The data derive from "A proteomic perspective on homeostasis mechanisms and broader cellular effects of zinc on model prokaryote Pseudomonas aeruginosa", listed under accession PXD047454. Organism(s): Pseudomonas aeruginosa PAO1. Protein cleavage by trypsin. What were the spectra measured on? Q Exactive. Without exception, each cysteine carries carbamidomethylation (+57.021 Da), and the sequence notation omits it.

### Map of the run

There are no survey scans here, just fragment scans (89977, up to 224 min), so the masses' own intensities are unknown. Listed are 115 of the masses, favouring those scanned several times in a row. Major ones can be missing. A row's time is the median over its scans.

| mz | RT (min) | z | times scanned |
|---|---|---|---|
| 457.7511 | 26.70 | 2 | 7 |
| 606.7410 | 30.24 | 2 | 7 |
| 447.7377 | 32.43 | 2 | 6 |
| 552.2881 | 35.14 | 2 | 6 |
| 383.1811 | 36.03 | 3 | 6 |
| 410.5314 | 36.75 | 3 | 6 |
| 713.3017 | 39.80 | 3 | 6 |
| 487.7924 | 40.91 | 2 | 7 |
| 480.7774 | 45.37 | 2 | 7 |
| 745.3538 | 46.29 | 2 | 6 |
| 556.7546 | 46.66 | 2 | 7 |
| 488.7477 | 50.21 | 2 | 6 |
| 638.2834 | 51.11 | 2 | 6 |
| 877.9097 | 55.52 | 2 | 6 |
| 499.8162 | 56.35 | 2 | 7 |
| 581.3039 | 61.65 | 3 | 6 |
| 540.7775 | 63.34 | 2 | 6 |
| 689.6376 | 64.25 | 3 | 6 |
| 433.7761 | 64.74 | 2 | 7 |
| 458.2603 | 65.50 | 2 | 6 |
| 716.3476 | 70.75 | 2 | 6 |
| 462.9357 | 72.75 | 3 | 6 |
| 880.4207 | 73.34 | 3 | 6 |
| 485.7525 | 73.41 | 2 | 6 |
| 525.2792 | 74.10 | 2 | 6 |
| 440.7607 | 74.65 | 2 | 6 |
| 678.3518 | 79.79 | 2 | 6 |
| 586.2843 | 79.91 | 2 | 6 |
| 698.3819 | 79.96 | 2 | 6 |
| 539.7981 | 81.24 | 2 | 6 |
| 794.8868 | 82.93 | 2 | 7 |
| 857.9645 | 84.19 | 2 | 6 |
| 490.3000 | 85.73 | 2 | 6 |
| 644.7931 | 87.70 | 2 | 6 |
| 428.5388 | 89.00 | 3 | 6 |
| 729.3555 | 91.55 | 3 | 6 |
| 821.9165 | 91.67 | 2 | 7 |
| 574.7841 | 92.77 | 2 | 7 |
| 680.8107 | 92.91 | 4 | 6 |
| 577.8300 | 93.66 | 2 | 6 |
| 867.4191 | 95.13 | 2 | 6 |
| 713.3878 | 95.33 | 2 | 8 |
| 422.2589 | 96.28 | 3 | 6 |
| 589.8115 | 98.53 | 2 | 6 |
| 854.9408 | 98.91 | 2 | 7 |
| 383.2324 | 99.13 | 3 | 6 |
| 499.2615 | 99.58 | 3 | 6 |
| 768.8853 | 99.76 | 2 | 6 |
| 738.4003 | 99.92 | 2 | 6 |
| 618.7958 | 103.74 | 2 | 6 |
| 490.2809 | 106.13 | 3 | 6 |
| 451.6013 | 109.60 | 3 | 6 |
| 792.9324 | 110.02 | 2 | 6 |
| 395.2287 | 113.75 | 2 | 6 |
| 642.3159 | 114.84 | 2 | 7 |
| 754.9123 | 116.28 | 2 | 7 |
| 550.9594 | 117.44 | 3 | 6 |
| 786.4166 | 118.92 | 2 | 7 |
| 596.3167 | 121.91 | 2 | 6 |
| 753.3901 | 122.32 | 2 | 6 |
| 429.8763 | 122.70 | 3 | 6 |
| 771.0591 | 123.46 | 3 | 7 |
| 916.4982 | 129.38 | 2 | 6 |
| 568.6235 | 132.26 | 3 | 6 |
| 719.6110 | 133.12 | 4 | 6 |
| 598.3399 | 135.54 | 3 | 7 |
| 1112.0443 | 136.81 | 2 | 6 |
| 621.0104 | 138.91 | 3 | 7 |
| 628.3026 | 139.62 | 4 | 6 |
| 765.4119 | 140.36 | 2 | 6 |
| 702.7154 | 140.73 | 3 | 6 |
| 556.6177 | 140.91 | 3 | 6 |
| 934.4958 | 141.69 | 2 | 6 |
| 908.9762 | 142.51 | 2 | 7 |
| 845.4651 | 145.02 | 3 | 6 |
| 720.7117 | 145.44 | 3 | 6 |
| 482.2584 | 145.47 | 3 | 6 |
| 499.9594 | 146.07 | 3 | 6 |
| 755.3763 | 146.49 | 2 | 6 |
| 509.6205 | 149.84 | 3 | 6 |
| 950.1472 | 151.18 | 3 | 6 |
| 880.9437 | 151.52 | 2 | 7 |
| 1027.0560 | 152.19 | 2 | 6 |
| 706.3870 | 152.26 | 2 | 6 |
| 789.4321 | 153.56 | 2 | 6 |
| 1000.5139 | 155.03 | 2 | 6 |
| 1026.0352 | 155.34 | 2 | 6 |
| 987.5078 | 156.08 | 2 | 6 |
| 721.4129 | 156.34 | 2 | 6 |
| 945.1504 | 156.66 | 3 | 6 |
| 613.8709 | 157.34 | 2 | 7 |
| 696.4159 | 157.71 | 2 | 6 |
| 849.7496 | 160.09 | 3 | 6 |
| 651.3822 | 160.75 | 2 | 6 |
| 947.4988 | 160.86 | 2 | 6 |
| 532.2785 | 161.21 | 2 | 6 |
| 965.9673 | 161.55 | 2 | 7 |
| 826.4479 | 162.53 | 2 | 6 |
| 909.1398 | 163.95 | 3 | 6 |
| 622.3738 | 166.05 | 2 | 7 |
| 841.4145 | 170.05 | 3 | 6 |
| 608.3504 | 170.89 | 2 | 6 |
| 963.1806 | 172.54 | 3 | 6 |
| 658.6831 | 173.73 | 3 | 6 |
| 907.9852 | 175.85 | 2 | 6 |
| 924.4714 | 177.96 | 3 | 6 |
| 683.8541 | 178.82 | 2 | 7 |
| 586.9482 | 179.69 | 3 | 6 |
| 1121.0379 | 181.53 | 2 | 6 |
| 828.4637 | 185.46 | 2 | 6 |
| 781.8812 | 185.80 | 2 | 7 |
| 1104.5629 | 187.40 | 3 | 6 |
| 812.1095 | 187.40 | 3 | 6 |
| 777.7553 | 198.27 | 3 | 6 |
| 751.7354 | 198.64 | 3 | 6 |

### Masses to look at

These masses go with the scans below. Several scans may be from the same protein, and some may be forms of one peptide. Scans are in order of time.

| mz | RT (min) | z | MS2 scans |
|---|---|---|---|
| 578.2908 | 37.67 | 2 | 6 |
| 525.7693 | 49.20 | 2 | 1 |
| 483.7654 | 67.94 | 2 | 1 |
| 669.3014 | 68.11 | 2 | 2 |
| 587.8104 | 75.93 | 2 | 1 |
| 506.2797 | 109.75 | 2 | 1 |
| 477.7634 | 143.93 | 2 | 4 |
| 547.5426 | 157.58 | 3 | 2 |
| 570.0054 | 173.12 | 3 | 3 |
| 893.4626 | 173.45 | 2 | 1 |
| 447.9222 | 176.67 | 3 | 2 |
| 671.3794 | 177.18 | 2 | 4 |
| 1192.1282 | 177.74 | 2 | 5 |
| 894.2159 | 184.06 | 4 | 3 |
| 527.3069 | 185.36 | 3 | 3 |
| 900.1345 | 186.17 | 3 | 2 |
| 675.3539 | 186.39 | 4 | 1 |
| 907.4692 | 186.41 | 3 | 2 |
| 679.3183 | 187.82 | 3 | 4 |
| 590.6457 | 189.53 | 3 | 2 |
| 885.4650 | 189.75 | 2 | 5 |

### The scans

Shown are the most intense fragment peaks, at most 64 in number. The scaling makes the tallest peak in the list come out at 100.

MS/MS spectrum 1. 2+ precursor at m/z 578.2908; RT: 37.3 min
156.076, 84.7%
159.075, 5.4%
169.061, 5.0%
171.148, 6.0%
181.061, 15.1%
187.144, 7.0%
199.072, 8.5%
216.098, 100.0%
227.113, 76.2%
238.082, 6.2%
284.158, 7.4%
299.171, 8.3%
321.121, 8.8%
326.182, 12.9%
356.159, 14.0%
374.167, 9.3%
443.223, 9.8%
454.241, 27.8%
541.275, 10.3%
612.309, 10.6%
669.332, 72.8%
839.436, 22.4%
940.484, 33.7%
Best candidate: SQTGLGASGAVAH
Assignment confidence: confident
Ion assignments: 156.076 (y1), 227.113 (y2), 326.182 (y3), 454.241 (y5), 541.275 (y6), 612.309 (y7), 669.332 (y8), 839.436 (y10), 940.484 (y11), 216.098 (b2), 374.167 (b4), 199.072 (b2-NH3), 356.159 (b4-H2O), 159.075 (int. TG), 299.171 (int. GLGA)

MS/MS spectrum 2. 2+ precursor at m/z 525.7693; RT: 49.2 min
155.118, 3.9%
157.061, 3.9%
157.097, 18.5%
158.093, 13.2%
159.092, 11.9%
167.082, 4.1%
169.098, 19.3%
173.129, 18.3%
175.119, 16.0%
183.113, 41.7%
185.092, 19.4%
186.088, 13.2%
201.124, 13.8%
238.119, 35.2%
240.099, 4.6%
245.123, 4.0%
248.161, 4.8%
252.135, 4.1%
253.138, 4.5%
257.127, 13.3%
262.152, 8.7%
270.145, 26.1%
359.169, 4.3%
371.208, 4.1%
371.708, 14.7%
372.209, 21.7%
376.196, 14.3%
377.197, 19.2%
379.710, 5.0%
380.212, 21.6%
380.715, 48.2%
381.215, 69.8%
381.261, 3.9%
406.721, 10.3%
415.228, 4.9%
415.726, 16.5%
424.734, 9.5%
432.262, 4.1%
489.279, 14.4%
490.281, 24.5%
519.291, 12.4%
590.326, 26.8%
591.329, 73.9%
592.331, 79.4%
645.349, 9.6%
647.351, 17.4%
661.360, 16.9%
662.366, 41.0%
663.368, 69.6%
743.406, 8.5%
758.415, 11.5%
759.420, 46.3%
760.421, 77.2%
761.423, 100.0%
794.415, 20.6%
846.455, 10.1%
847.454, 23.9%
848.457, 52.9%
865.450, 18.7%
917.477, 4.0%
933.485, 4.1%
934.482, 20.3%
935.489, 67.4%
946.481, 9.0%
Best candidate: NAAFQSAVSR
Assignment confidence: probable
Ion assignments: 175.119 (y1), 262.152 (y2), 432.262 (y4), 519.291 (y5), 647.351 (y6), 794.415 (y7), 865.450 (y8), 186.088 (b2), 257.127 (b3), 245.123 (y2-NH3), 415.228 (y4-NH3), 847.454 (y8-H2O), 240.099 (b3-NH3), 158.093 (a2)

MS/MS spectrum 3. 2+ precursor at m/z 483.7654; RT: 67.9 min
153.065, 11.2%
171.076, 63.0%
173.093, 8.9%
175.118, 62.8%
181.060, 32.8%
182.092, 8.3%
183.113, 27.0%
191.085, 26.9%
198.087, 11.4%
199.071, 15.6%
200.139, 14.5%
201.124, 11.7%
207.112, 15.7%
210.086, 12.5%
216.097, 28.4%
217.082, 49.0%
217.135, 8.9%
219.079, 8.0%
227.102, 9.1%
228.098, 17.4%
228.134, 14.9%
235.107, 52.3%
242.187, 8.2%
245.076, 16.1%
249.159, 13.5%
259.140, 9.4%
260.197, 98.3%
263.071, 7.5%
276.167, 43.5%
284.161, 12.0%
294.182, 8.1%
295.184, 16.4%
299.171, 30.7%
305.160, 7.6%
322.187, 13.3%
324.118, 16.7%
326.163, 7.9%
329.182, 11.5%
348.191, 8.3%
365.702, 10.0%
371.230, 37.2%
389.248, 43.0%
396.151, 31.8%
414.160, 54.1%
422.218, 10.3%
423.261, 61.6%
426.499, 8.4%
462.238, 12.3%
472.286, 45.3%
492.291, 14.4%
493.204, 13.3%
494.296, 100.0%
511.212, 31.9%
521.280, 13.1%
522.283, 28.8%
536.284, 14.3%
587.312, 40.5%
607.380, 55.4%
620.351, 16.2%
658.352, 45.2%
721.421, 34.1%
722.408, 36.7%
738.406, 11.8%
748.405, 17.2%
Best candidate: GSTNIAYLK
Assignment confidence: probable
Ion assignments: 260.197 (y2), 423.261 (y3), 494.296 (y4), 607.380 (y5), 721.421 (y6), 242.187 (y2-H2O), 228.098 (b3-H2O), 299.171 (int. NIA), 329.182 (int. TNI), 348.191 (int. IAY)

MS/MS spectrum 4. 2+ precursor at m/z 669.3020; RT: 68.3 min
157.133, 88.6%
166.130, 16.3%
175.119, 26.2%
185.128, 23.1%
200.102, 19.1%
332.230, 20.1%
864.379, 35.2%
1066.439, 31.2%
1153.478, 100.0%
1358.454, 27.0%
Best candidate: ALSSDFNDSPER
Assignment confidence: probable
Ion assignments: 175.119 (y1), 864.379 (y7), 1066.439 (y9), 1153.478 (y10), 185.128 (b2), 157.133 (a2)

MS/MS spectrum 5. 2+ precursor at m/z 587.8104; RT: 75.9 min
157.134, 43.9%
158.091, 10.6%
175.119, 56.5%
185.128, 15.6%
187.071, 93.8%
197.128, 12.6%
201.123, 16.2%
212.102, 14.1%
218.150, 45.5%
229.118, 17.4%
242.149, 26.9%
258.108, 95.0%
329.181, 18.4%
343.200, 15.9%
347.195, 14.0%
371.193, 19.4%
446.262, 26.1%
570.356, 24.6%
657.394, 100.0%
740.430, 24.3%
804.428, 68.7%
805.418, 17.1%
Best candidate: GEAIM[Oxidation]SPGGLVK
Assignment confidence: probable
Ion assignments: 570.356 (y6), 657.394 (y7), 804.428 (y8), 187.071 (b2), 258.108 (b3), 371.193 (b4), 740.430 (y8-CH4SO), 157.134 (int. AI-CO), 185.128 (int. AI), 212.102 (int. PGG)

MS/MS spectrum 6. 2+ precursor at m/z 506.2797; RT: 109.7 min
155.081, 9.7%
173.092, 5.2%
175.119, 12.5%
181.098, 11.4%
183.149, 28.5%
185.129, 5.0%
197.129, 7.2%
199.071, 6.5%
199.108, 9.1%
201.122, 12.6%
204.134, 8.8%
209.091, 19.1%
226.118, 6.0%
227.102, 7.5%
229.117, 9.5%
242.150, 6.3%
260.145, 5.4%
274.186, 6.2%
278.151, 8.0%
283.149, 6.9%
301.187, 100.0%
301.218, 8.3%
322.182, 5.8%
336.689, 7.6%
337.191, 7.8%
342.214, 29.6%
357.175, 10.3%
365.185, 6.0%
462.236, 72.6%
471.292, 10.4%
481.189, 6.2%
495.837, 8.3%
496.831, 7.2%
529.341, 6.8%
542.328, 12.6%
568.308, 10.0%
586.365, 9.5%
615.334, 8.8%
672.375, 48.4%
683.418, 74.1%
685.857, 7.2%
Best candidate: EPLPLPSMK
Assignment confidence: confident
Ion assignments: 278.151 (y2), 365.185 (y3), 462.236 (y4), 672.375 (y6), 336.689 (y6++), 227.102 (b2), 209.091 (b2-H2O), 322.182 (b3-H2O), 199.108 (a2)

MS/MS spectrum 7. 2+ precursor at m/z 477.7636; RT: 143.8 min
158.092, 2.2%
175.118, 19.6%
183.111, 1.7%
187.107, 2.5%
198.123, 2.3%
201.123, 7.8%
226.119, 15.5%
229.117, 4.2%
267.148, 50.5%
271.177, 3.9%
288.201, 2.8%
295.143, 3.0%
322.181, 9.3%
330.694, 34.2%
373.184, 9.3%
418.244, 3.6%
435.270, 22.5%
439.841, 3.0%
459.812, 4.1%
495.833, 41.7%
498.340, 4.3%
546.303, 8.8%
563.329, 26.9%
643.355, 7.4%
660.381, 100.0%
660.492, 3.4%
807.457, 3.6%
Best candidate: FFPQFIR
Assignment confidence: confident
Ion assignments: 175.118 (y1), 288.201 (y2), 435.270 (y3), 563.329 (y4), 660.381 (y5), 330.694 (y5++), 295.143 (b2), 158.092 (y1-NH3), 271.177 (y2-NH3), 418.244 (y3-NH3), 546.303 (y4-NH3), 643.355 (y5-NH3), 322.181 (y5-NH3++), 267.148 (a2), 198.123 (int. PQ-CO), 226.119 (int. PQ), 373.184 (int. FPQ)

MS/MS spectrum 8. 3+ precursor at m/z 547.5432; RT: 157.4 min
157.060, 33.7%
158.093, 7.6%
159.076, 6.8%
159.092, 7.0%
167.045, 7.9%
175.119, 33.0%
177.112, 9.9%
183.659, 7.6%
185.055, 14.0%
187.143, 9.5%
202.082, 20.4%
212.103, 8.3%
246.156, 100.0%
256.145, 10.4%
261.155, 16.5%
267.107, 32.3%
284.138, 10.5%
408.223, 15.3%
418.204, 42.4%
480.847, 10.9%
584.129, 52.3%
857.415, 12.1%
Best candidate: unknown

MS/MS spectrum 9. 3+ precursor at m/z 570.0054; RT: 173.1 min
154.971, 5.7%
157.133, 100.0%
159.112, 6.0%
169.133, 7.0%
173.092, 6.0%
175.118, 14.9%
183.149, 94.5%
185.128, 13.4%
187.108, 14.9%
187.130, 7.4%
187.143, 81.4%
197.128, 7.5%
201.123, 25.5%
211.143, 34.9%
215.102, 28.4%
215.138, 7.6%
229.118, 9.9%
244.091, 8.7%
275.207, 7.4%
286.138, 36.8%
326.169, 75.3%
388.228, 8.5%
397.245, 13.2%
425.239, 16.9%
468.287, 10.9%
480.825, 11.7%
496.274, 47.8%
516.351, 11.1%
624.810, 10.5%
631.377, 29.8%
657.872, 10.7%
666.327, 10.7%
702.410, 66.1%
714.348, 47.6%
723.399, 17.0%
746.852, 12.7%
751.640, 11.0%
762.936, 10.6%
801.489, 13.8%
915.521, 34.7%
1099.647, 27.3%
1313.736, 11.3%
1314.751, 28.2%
Best candidate: AIPIDVALNVADQLKK
Assignment confidence: confident
Ion assignments: 275.207 (y2), 516.351 (y4), 631.377 (y5), 702.410 (y6), 801.489 (y7), 915.521 (y8), 1099.647 (y10), 1313.736 (y12), 185.128 (b2), 157.133 (a2), 286.138 (int. DVA), 326.169 (int. PID), 425.239 (int. PIDV), 496.274 (int. PIDVA)

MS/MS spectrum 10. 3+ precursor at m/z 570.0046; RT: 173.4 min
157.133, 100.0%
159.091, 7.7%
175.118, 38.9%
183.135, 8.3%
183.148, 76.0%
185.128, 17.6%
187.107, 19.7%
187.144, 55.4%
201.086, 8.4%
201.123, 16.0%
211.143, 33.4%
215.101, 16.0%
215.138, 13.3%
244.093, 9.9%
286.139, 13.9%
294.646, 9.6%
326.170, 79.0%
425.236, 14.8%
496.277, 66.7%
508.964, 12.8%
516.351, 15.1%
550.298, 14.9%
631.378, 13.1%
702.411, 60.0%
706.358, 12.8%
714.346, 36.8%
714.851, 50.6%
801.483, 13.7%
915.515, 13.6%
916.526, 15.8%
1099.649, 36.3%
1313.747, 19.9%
The same precursor as scan 9 and at about the same time. The peaks in common include scan 9's b2, y4, y5, y6, y7, y8, y10 and y12.
Best candidate: AIPIDVALNVADQLKK
Assignment confidence: confident
Ion assignments: 516.351 (y4), 631.378 (y5), 702.411 (y6), 801.483 (y7), 915.515 (y8), 1099.649 (y10), 1313.747 (y12), 185.128 (b2), 157.133 (a2), 286.139 (int. DVA), 326.170 (int. PID), 496.277 (int. PIDVA), 916.526 (y8 13C)

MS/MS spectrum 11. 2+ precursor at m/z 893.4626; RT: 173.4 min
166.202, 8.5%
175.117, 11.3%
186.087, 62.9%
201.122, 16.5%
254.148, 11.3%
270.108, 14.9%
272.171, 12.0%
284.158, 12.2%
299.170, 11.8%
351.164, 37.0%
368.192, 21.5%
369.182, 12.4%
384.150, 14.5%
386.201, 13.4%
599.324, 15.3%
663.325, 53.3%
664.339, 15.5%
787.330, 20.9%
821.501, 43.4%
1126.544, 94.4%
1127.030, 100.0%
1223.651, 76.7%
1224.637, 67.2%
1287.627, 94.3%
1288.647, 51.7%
Best candidate: GQLSIPDLEGLPPM[Oxidation]FR
Assignment confidence: probable
Ion assignments: 175.117 (y1), 663.325 (y5), 1287.627 (y11), 186.087 (b2), 299.170 (b3), 386.201 (b4), 599.324 (y5-CH4SO), 368.192 (b4-H2O)

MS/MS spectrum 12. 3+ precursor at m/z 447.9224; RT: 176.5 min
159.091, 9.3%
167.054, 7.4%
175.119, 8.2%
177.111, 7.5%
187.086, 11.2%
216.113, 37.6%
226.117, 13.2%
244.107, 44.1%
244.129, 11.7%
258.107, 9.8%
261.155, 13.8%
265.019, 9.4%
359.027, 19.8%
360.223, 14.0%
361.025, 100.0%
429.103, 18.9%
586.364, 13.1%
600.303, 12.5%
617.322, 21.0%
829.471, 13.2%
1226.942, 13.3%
Best candidate: GWLGVVIQEVNK
Assignment confidence: probable
Ion assignments: 261.155 (y2), 360.223 (y3), 617.322 (y5), 829.471 (y7), 244.107 (b2), 244.129 (y2-NH3), 216.113 (a2), 258.107 (int. QE), 159.091 (immonium W)

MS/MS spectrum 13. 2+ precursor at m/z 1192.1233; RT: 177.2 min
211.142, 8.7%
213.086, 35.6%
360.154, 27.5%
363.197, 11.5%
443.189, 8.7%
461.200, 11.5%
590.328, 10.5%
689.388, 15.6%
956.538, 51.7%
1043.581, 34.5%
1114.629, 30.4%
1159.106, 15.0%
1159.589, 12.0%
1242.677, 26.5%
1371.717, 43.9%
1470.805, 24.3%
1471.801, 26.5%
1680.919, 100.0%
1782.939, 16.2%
Best candidate: ELPDFTPLVEQASPAVVNISTR
Assignment confidence: probable
Ion assignments: 363.197 (y3), 590.328 (y5), 689.388 (y6), 956.538 (y9), 1043.581 (y10), 1114.629 (y11), 1242.677 (y12), 1371.717 (y13), 1470.805 (y14), 1680.919 (y16), 211.142 (int. LP), 213.086 (int. PD), 360.154 (int. PDF), 461.200 (int. PDFT), 1471.801 (y14 13C)

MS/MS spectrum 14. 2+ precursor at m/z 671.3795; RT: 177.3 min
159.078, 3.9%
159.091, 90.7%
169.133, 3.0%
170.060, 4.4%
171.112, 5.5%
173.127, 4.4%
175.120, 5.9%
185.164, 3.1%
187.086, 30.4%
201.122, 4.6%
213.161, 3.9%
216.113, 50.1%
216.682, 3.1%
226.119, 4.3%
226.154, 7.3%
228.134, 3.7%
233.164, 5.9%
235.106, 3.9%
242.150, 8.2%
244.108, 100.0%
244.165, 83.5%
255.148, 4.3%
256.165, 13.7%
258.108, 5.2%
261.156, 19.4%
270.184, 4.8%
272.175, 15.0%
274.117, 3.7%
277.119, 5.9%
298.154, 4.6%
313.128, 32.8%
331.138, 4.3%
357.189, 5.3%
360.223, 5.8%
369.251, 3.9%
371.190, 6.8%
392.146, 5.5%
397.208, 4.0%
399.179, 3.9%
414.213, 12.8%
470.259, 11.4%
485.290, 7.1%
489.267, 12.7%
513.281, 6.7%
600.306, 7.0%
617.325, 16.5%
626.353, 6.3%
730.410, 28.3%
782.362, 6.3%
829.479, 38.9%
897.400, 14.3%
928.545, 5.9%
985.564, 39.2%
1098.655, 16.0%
Same neutral mass as scan 12, in a different charge state. Shared peaks include scan 12's b2, y2, y3, y5 and y7.
Best candidate: GWLGVVIQEVNK
Assignment confidence: confident
Ion assignments: 261.156 (y2), 360.223 (y3), 489.267 (y4), 617.325 (y5), 730.410 (y6), 829.479 (y7), 928.545 (y8), 985.564 (y9), 1098.655 (y10), 244.108 (b2), 357.189 (b3), 414.213 (b4), 513.281 (b5), 216.113 (a2), 485.290 (a5), 171.112 (int. LG), 185.164 (int. VI-CO), 213.161 (int. VI), 242.150 (int. IQ), 256.165 (int. GVV), 258.108 (int. QE), 270.184 (int. LGV), 369.251 (int. LGVV), 371.190 (int. IQE), 470.259 (int. VIQE), 159.091 (immonium W)

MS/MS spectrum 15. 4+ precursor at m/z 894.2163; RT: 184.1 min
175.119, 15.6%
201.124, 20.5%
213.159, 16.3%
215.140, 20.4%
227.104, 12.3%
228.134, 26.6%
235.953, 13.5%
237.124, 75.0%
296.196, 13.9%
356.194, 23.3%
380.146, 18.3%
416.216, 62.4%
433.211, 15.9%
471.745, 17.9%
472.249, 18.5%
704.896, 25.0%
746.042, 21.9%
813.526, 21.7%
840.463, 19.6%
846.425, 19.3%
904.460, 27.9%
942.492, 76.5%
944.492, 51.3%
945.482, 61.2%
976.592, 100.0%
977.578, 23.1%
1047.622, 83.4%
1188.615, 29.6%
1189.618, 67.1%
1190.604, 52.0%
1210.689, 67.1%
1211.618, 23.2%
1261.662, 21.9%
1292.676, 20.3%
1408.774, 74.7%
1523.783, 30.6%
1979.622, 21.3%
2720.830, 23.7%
Best candidate: GGLQVGDVILSLNGQSINESADLPHLVGNMKPGDK picked at isotope +1
Assignment confidence: possible
Ion assignments: 416.216 (y4), 846.425 (y8), 945.482 (y9), 1292.676 (y12), 904.460 (y17++), 228.134 (b3), 356.194 (b4)

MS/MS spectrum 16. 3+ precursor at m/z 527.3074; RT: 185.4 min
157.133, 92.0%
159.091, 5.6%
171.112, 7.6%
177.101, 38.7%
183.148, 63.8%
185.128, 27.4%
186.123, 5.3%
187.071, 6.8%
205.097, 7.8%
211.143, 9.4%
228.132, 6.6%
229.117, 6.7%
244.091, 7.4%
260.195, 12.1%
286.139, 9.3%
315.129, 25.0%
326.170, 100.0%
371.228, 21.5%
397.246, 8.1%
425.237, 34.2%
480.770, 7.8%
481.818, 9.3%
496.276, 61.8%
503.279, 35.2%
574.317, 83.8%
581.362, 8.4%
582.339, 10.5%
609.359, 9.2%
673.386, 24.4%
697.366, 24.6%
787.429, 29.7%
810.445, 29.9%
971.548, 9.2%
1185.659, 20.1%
Against scan 10, the neutral mass is about 128.09 Da lighter. The peaks in common include that scan's b2. Shifted by that mass: scan 10's y5 to 503.279 (y4 here), y6 to 574.317 (y5 here), y7 to 673.386 (y6 here), y8 to 787.429 (y7 here), y10 to 971.548 (y9 here).
Best candidate: AIPIDVALNVADQLK
Assignment confidence: confident
Ion assignments: 260.195 (y2), 503.279 (y4), 574.317 (y5), 673.386 (y6), 787.429 (y7), 971.548 (y9), 185.128 (b2), 609.359 (b6), 371.228 (y3-NH3), 157.133 (a2), 581.362 (a6), 171.112 (int. VA), 183.148 (int. IP-CO), 187.071 (int. AD), 211.143 (int. IP), 228.132 (int. LN), 229.117 (int. ID), 244.091 (int. DQ), 286.139 (int. DVA), 315.129 (int. ADQ), 326.170 (int. PID), 425.237 (int. PIDV), 496.276 (int. PIDVA)

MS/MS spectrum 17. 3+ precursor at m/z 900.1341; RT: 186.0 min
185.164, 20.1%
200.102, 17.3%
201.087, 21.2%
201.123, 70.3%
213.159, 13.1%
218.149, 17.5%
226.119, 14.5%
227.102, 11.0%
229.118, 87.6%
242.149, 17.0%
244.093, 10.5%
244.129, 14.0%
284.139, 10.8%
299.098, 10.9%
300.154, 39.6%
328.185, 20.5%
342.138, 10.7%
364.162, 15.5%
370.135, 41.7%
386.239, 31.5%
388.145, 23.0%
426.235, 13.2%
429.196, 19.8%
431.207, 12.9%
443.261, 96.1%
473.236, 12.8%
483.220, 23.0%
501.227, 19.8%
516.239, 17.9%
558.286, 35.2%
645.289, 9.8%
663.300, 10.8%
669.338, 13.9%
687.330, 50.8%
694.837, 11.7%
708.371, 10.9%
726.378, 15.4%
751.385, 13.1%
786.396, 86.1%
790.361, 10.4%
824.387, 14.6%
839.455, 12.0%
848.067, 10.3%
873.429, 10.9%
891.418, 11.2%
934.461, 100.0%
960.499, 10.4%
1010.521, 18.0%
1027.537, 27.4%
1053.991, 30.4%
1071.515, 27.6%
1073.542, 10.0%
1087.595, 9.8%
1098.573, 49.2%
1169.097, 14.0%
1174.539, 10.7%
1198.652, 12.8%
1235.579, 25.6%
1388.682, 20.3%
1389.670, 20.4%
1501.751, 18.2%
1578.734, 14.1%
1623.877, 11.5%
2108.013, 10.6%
Best candidate: DLAESFGLDKPSGALVAQLVEDGPAAK
Assignment confidence: confident
Ion assignments: 218.149 (y2), 386.239 (y4), 443.261 (y5), 558.286 (y6), 687.330 (y7), 786.396 (y8), 1027.537 (y10), 1098.573 (y11), 229.118 (b2), 300.154 (b3), 429.196 (b4), 663.300 (b6), 694.837 (b14++), 1501.751 (b15), 751.385 (b15++), 426.235 (y5-NH3), 1010.521 (y10-NH3), 645.289 (b6-H2O), 201.123 (a2), 185.164 (int. LV-CO), 200.102 (int. AQ), 201.087 (int. AE), 213.159 (int. LV), 226.119 (int. GPA), 242.149 (int. QL), 244.129 (int. DK)

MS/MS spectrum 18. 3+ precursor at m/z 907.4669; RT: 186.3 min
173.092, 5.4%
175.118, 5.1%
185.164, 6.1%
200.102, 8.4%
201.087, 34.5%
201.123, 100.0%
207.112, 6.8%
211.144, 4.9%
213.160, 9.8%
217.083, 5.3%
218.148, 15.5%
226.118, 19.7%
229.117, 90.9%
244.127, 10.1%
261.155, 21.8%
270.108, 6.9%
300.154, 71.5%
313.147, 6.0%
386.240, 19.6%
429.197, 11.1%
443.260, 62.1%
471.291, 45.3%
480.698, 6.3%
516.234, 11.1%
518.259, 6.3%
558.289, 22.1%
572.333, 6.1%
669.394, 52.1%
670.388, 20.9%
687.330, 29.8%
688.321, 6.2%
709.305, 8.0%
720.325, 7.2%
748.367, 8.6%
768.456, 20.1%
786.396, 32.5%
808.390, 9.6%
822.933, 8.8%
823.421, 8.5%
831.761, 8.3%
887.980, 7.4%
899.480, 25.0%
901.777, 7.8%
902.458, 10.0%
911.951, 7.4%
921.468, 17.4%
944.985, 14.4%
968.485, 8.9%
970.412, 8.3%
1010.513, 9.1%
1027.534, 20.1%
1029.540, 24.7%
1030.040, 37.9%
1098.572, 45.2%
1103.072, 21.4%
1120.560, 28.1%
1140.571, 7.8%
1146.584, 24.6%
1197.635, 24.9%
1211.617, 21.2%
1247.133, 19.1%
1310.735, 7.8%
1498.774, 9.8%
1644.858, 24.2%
Against scan 17, this peptide measures about 22.00 Da heavier. The peaks in common include scan 17's y2, y4, y5, y6, y7, y8, y10 and y11.
Best candidate: DLAESFGLDKPSGALVAQLVEDGPAAK + a sodium ion in place of a proton (+21.982 Da) (site open)
Assignment confidence: probable
Ion assignments: 218.148 (y2), 386.240 (y4), 443.260 (y5), 558.289 (y6), 687.330 (y7), 786.396 (y8), 899.480 (y9), 1027.534 (y10), 1098.572 (y11), 1197.635 (y12), 1310.735 (y13), 1029.540 (y21++), 1103.072 (y22++), 1146.584 (y23++), 229.117 (b2), 300.154 (b3), 429.197 (b4), 516.234 (b5), 720.325 (b7), 970.412 (b9), 1010.513 (y10-NH3), 902.458 (b18-H2O++), 201.123 (a2), 901.777 (prec-NH3+++), 173.092 (int. AE-CO), 185.164 (int. LV-CO), 200.102 (int. AQ), 201.087 (int. AE), 213.160 (int. LV), 217.083 (int. ES), 226.118 (int. GPA), 270.108 (int. DGP), 313.147 (int. PSGA), 1030.040 (y21++ 13C)

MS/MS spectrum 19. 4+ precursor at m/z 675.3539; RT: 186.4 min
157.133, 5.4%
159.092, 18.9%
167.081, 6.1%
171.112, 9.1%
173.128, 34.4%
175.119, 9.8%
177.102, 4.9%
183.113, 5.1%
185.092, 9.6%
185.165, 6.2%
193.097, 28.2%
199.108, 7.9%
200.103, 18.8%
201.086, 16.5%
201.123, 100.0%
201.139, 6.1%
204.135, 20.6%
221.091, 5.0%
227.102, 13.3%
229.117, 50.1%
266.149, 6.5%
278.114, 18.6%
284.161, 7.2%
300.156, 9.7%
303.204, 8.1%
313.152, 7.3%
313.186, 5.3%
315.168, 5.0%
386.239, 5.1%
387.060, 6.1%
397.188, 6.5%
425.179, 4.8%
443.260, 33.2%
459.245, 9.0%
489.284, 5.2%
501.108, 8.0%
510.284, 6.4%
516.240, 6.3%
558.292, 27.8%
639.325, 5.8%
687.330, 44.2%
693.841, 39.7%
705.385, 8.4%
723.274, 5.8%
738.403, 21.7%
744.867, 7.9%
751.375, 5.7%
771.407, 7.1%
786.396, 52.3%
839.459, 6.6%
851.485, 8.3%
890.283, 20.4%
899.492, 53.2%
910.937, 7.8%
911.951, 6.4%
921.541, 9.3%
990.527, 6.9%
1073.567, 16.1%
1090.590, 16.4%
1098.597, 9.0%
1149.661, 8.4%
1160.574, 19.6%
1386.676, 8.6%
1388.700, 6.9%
The same neutral mass as scan 17, at another charge and at about the same time. Recurring here: scan 17's b3, b15++, y4, y5, y6, y7, y8 and y11.
Best candidate: DLAESFGLDKPSGALVAQLVEDGPAAK
Assignment confidence: probable
Ion assignments: 386.239 (y4), 443.260 (y5), 558.292 (y6), 687.330 (y7), 786.396 (y8), 899.492 (y9), 1098.597 (y11), 229.117 (b2), 300.156 (b3), 516.240 (b5), 751.375 (b15++), 201.123 (a2), 167.081 (int. PS-H2O), 171.112 (int. GL), 185.092 (int. PS), 200.103 (int. AQ), 201.086 (int. AE), 313.152 (int. PSGA), 313.186 (int. KPS)

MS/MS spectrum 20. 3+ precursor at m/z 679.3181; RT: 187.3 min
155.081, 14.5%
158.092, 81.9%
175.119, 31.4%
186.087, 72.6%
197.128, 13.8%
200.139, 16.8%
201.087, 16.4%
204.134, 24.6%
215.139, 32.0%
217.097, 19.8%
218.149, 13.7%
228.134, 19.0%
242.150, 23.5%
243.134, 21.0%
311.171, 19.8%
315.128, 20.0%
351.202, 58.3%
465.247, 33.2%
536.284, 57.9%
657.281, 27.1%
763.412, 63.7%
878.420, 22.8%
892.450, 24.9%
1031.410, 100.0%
Best candidate: unknown

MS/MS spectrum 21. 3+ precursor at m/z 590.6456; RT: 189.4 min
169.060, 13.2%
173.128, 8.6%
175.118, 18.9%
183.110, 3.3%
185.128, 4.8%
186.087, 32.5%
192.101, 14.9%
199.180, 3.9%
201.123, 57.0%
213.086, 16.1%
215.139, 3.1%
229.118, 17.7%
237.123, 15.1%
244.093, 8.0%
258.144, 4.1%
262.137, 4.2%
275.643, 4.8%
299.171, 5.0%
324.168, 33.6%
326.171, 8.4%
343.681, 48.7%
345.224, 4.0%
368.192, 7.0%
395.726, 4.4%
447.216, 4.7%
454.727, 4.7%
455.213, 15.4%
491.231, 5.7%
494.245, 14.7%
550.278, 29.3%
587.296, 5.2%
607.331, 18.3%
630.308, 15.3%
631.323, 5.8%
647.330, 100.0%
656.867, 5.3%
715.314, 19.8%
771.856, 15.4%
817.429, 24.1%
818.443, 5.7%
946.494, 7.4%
Against scan 11, the neutral mass is about 16.00 Da lighter. Shared peaks include scan 11's b2, b3 and y1. Moved by the same mass: that scan's y5 to 647.330.
Best candidate: GQLSIPDLEGLPPMFR
Assignment confidence: probable
Ion assignments: 175.118 (y1), 550.278 (y4), 275.643 (y4++), 647.330 (y5), 324.168 (y5++), 817.429 (y7), 186.087 (b2), 299.171 (b3), 630.308 (y5-NH3), 169.060 (b2-NH3), 368.192 (b4-H2O), 173.128 (int. LS-CO), 183.110 (int. LS-H2O), 201.123 (int. LS), 213.086 (int. PD), 229.118 (int. DL), 326.171 (int. IPD), 455.213 (int. PDLE)

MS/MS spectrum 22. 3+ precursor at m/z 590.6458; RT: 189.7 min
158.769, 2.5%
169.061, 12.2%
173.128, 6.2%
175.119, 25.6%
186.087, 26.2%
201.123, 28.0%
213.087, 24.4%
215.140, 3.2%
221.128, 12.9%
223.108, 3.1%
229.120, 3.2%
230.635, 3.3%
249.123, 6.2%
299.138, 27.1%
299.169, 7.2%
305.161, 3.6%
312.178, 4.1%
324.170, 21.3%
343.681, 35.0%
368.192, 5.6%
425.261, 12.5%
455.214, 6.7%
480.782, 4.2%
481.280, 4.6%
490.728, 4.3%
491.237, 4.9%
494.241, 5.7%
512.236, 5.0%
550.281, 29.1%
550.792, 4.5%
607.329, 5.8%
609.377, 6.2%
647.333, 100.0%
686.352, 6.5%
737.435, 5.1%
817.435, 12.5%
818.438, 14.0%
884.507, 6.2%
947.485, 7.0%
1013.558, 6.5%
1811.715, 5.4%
The same precursor as scan 21 and at about the same time. The peaks in common include that scan's b2, b3, y1, y4, y5, y5++ and y7.
Best candidate: GQLSIPDLEGLPPMFR
Assignment confidence: probable
Ion assignments: 175.119 (y1), 550.281 (y4), 647.333 (y5), 324.170 (y5++), 817.435 (y7), 186.087 (b2), 299.169 (b3), 305.161 (y2-NH3), 169.061 (b2-NH3), 368.192 (b4-H2O), 481.280 (b5-H2O), 173.128 (int. LS-CO), 201.123 (int. LS), 213.087 (int. PD), 229.120 (int. DL), 455.214 (int. PDLE), 512.236 (int. PDLEG)

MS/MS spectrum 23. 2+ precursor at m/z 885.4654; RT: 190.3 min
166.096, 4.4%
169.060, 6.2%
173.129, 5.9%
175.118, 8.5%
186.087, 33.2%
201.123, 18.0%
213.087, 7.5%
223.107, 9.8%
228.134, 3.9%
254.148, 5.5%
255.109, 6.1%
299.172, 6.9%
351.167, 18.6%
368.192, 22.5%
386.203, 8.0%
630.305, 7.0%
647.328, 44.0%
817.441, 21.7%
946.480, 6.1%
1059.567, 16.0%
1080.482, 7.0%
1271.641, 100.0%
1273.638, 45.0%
Same neutral mass as scan 22, in a different charge state. The peaks in common include that scan's b2, b3, y1, y5 and y7.
Best candidate: GQLSIPDLEGLPPMFR
Assignment confidence: confident
Ion assignments: 175.118 (y1), 647.328 (y5), 817.441 (y7), 946.480 (y8), 1059.567 (y9), 1271.641 (y11), 186.087 (b2), 299.172 (b3), 386.203 (b4), 630.305 (y5-NH3), 169.060 (b2-NH3), 368.192 (b4-H2O), 173.129 (int. LS-CO), 201.123 (int. LS), 213.087 (int. PD)

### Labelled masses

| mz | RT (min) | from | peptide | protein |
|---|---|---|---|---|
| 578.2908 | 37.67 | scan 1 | SQTGLGASGAVAH | Cation/acetate symporter ActP (Q9HZ06) |
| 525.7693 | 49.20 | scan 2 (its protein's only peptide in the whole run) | NAAFQSAVSR | DUF1615 domain-containing protein (Q9I0E7) (rests on one peptide) |
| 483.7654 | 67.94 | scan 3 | GSTNIAYLK | thyA |
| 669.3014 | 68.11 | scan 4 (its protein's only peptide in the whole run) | ALSSDFNDSPER | fabF2 (rests on one peptide) |
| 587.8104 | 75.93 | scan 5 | GEAIM[Oxidation]SPGGLVK | Cation/acetate symporter ActP (Q9HZ06) |
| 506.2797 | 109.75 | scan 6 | EPLPLPSMK | thyA |
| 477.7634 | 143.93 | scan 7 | FFPQFIR | Cation/acetate symporter ActP (Q9HZ06) |
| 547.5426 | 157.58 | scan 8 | unassigned | - |
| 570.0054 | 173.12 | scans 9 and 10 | AIPIDVALNVADQLKK | mucD |
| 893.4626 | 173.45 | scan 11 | GQLSIPDLEGLPPM[Oxidation]FR | mucD |
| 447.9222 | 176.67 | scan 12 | GWLGVVIQEVNK | mucD |
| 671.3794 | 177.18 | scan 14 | GWLGVVIQEVNK | mucD |
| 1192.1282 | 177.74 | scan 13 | ELPDFTPLVEQASPAVVNISTR | mucD |
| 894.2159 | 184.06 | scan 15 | GGLQVGDVILSLNGQSINESADLPHLVGNMKPGDK picked at isotope +1 (uncertain) | mucD, if the peptide is right |
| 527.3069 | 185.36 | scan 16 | AIPIDVALNVADQLK | mucD |
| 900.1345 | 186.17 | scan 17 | DLAESFGLDKPSGALVAQLVEDGPAAK | mucD |
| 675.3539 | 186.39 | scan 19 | DLAESFGLDKPSGALVAQLVEDGPAAK | mucD |
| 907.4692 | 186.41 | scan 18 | DLAESFGLDKPSGALVAQLVEDGPAAK with a sodium ion in place of a proton (+21.982 Da) (unlocalised) | mucD |
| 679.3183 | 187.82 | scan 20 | unassigned | - |
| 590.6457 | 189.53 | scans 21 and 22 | GQLSIPDLEGLPPMFR | mucD |
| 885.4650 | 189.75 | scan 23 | GQLSIPDLEGLPPMFR | mucD |

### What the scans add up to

- Scans 1, 5 and 7: 3 peptides of Cation/acetate symporter ActP (PA3234, Q9HZ06). These scans cover residues 249-260 and 532-551 of its 551 residues.
- Scans 3 and 6: 2 peptides of Thymidylate synthase (thyA, Q9I6F1). These scans cover residues 65-73 and 223-231 of its 264 residues.
- Scans 9, 10, 11, 12, 13, 14, 16, 17, 18, 19, 21, 22 and 23: 6 peptides of Probable periplasmic serine endoprotease DegP-like (mucD, G3XD20). These scans cover residues 26-47, 58-73, 248-263 and 270-308 of its 474 residues. Scan 15 may belong here too.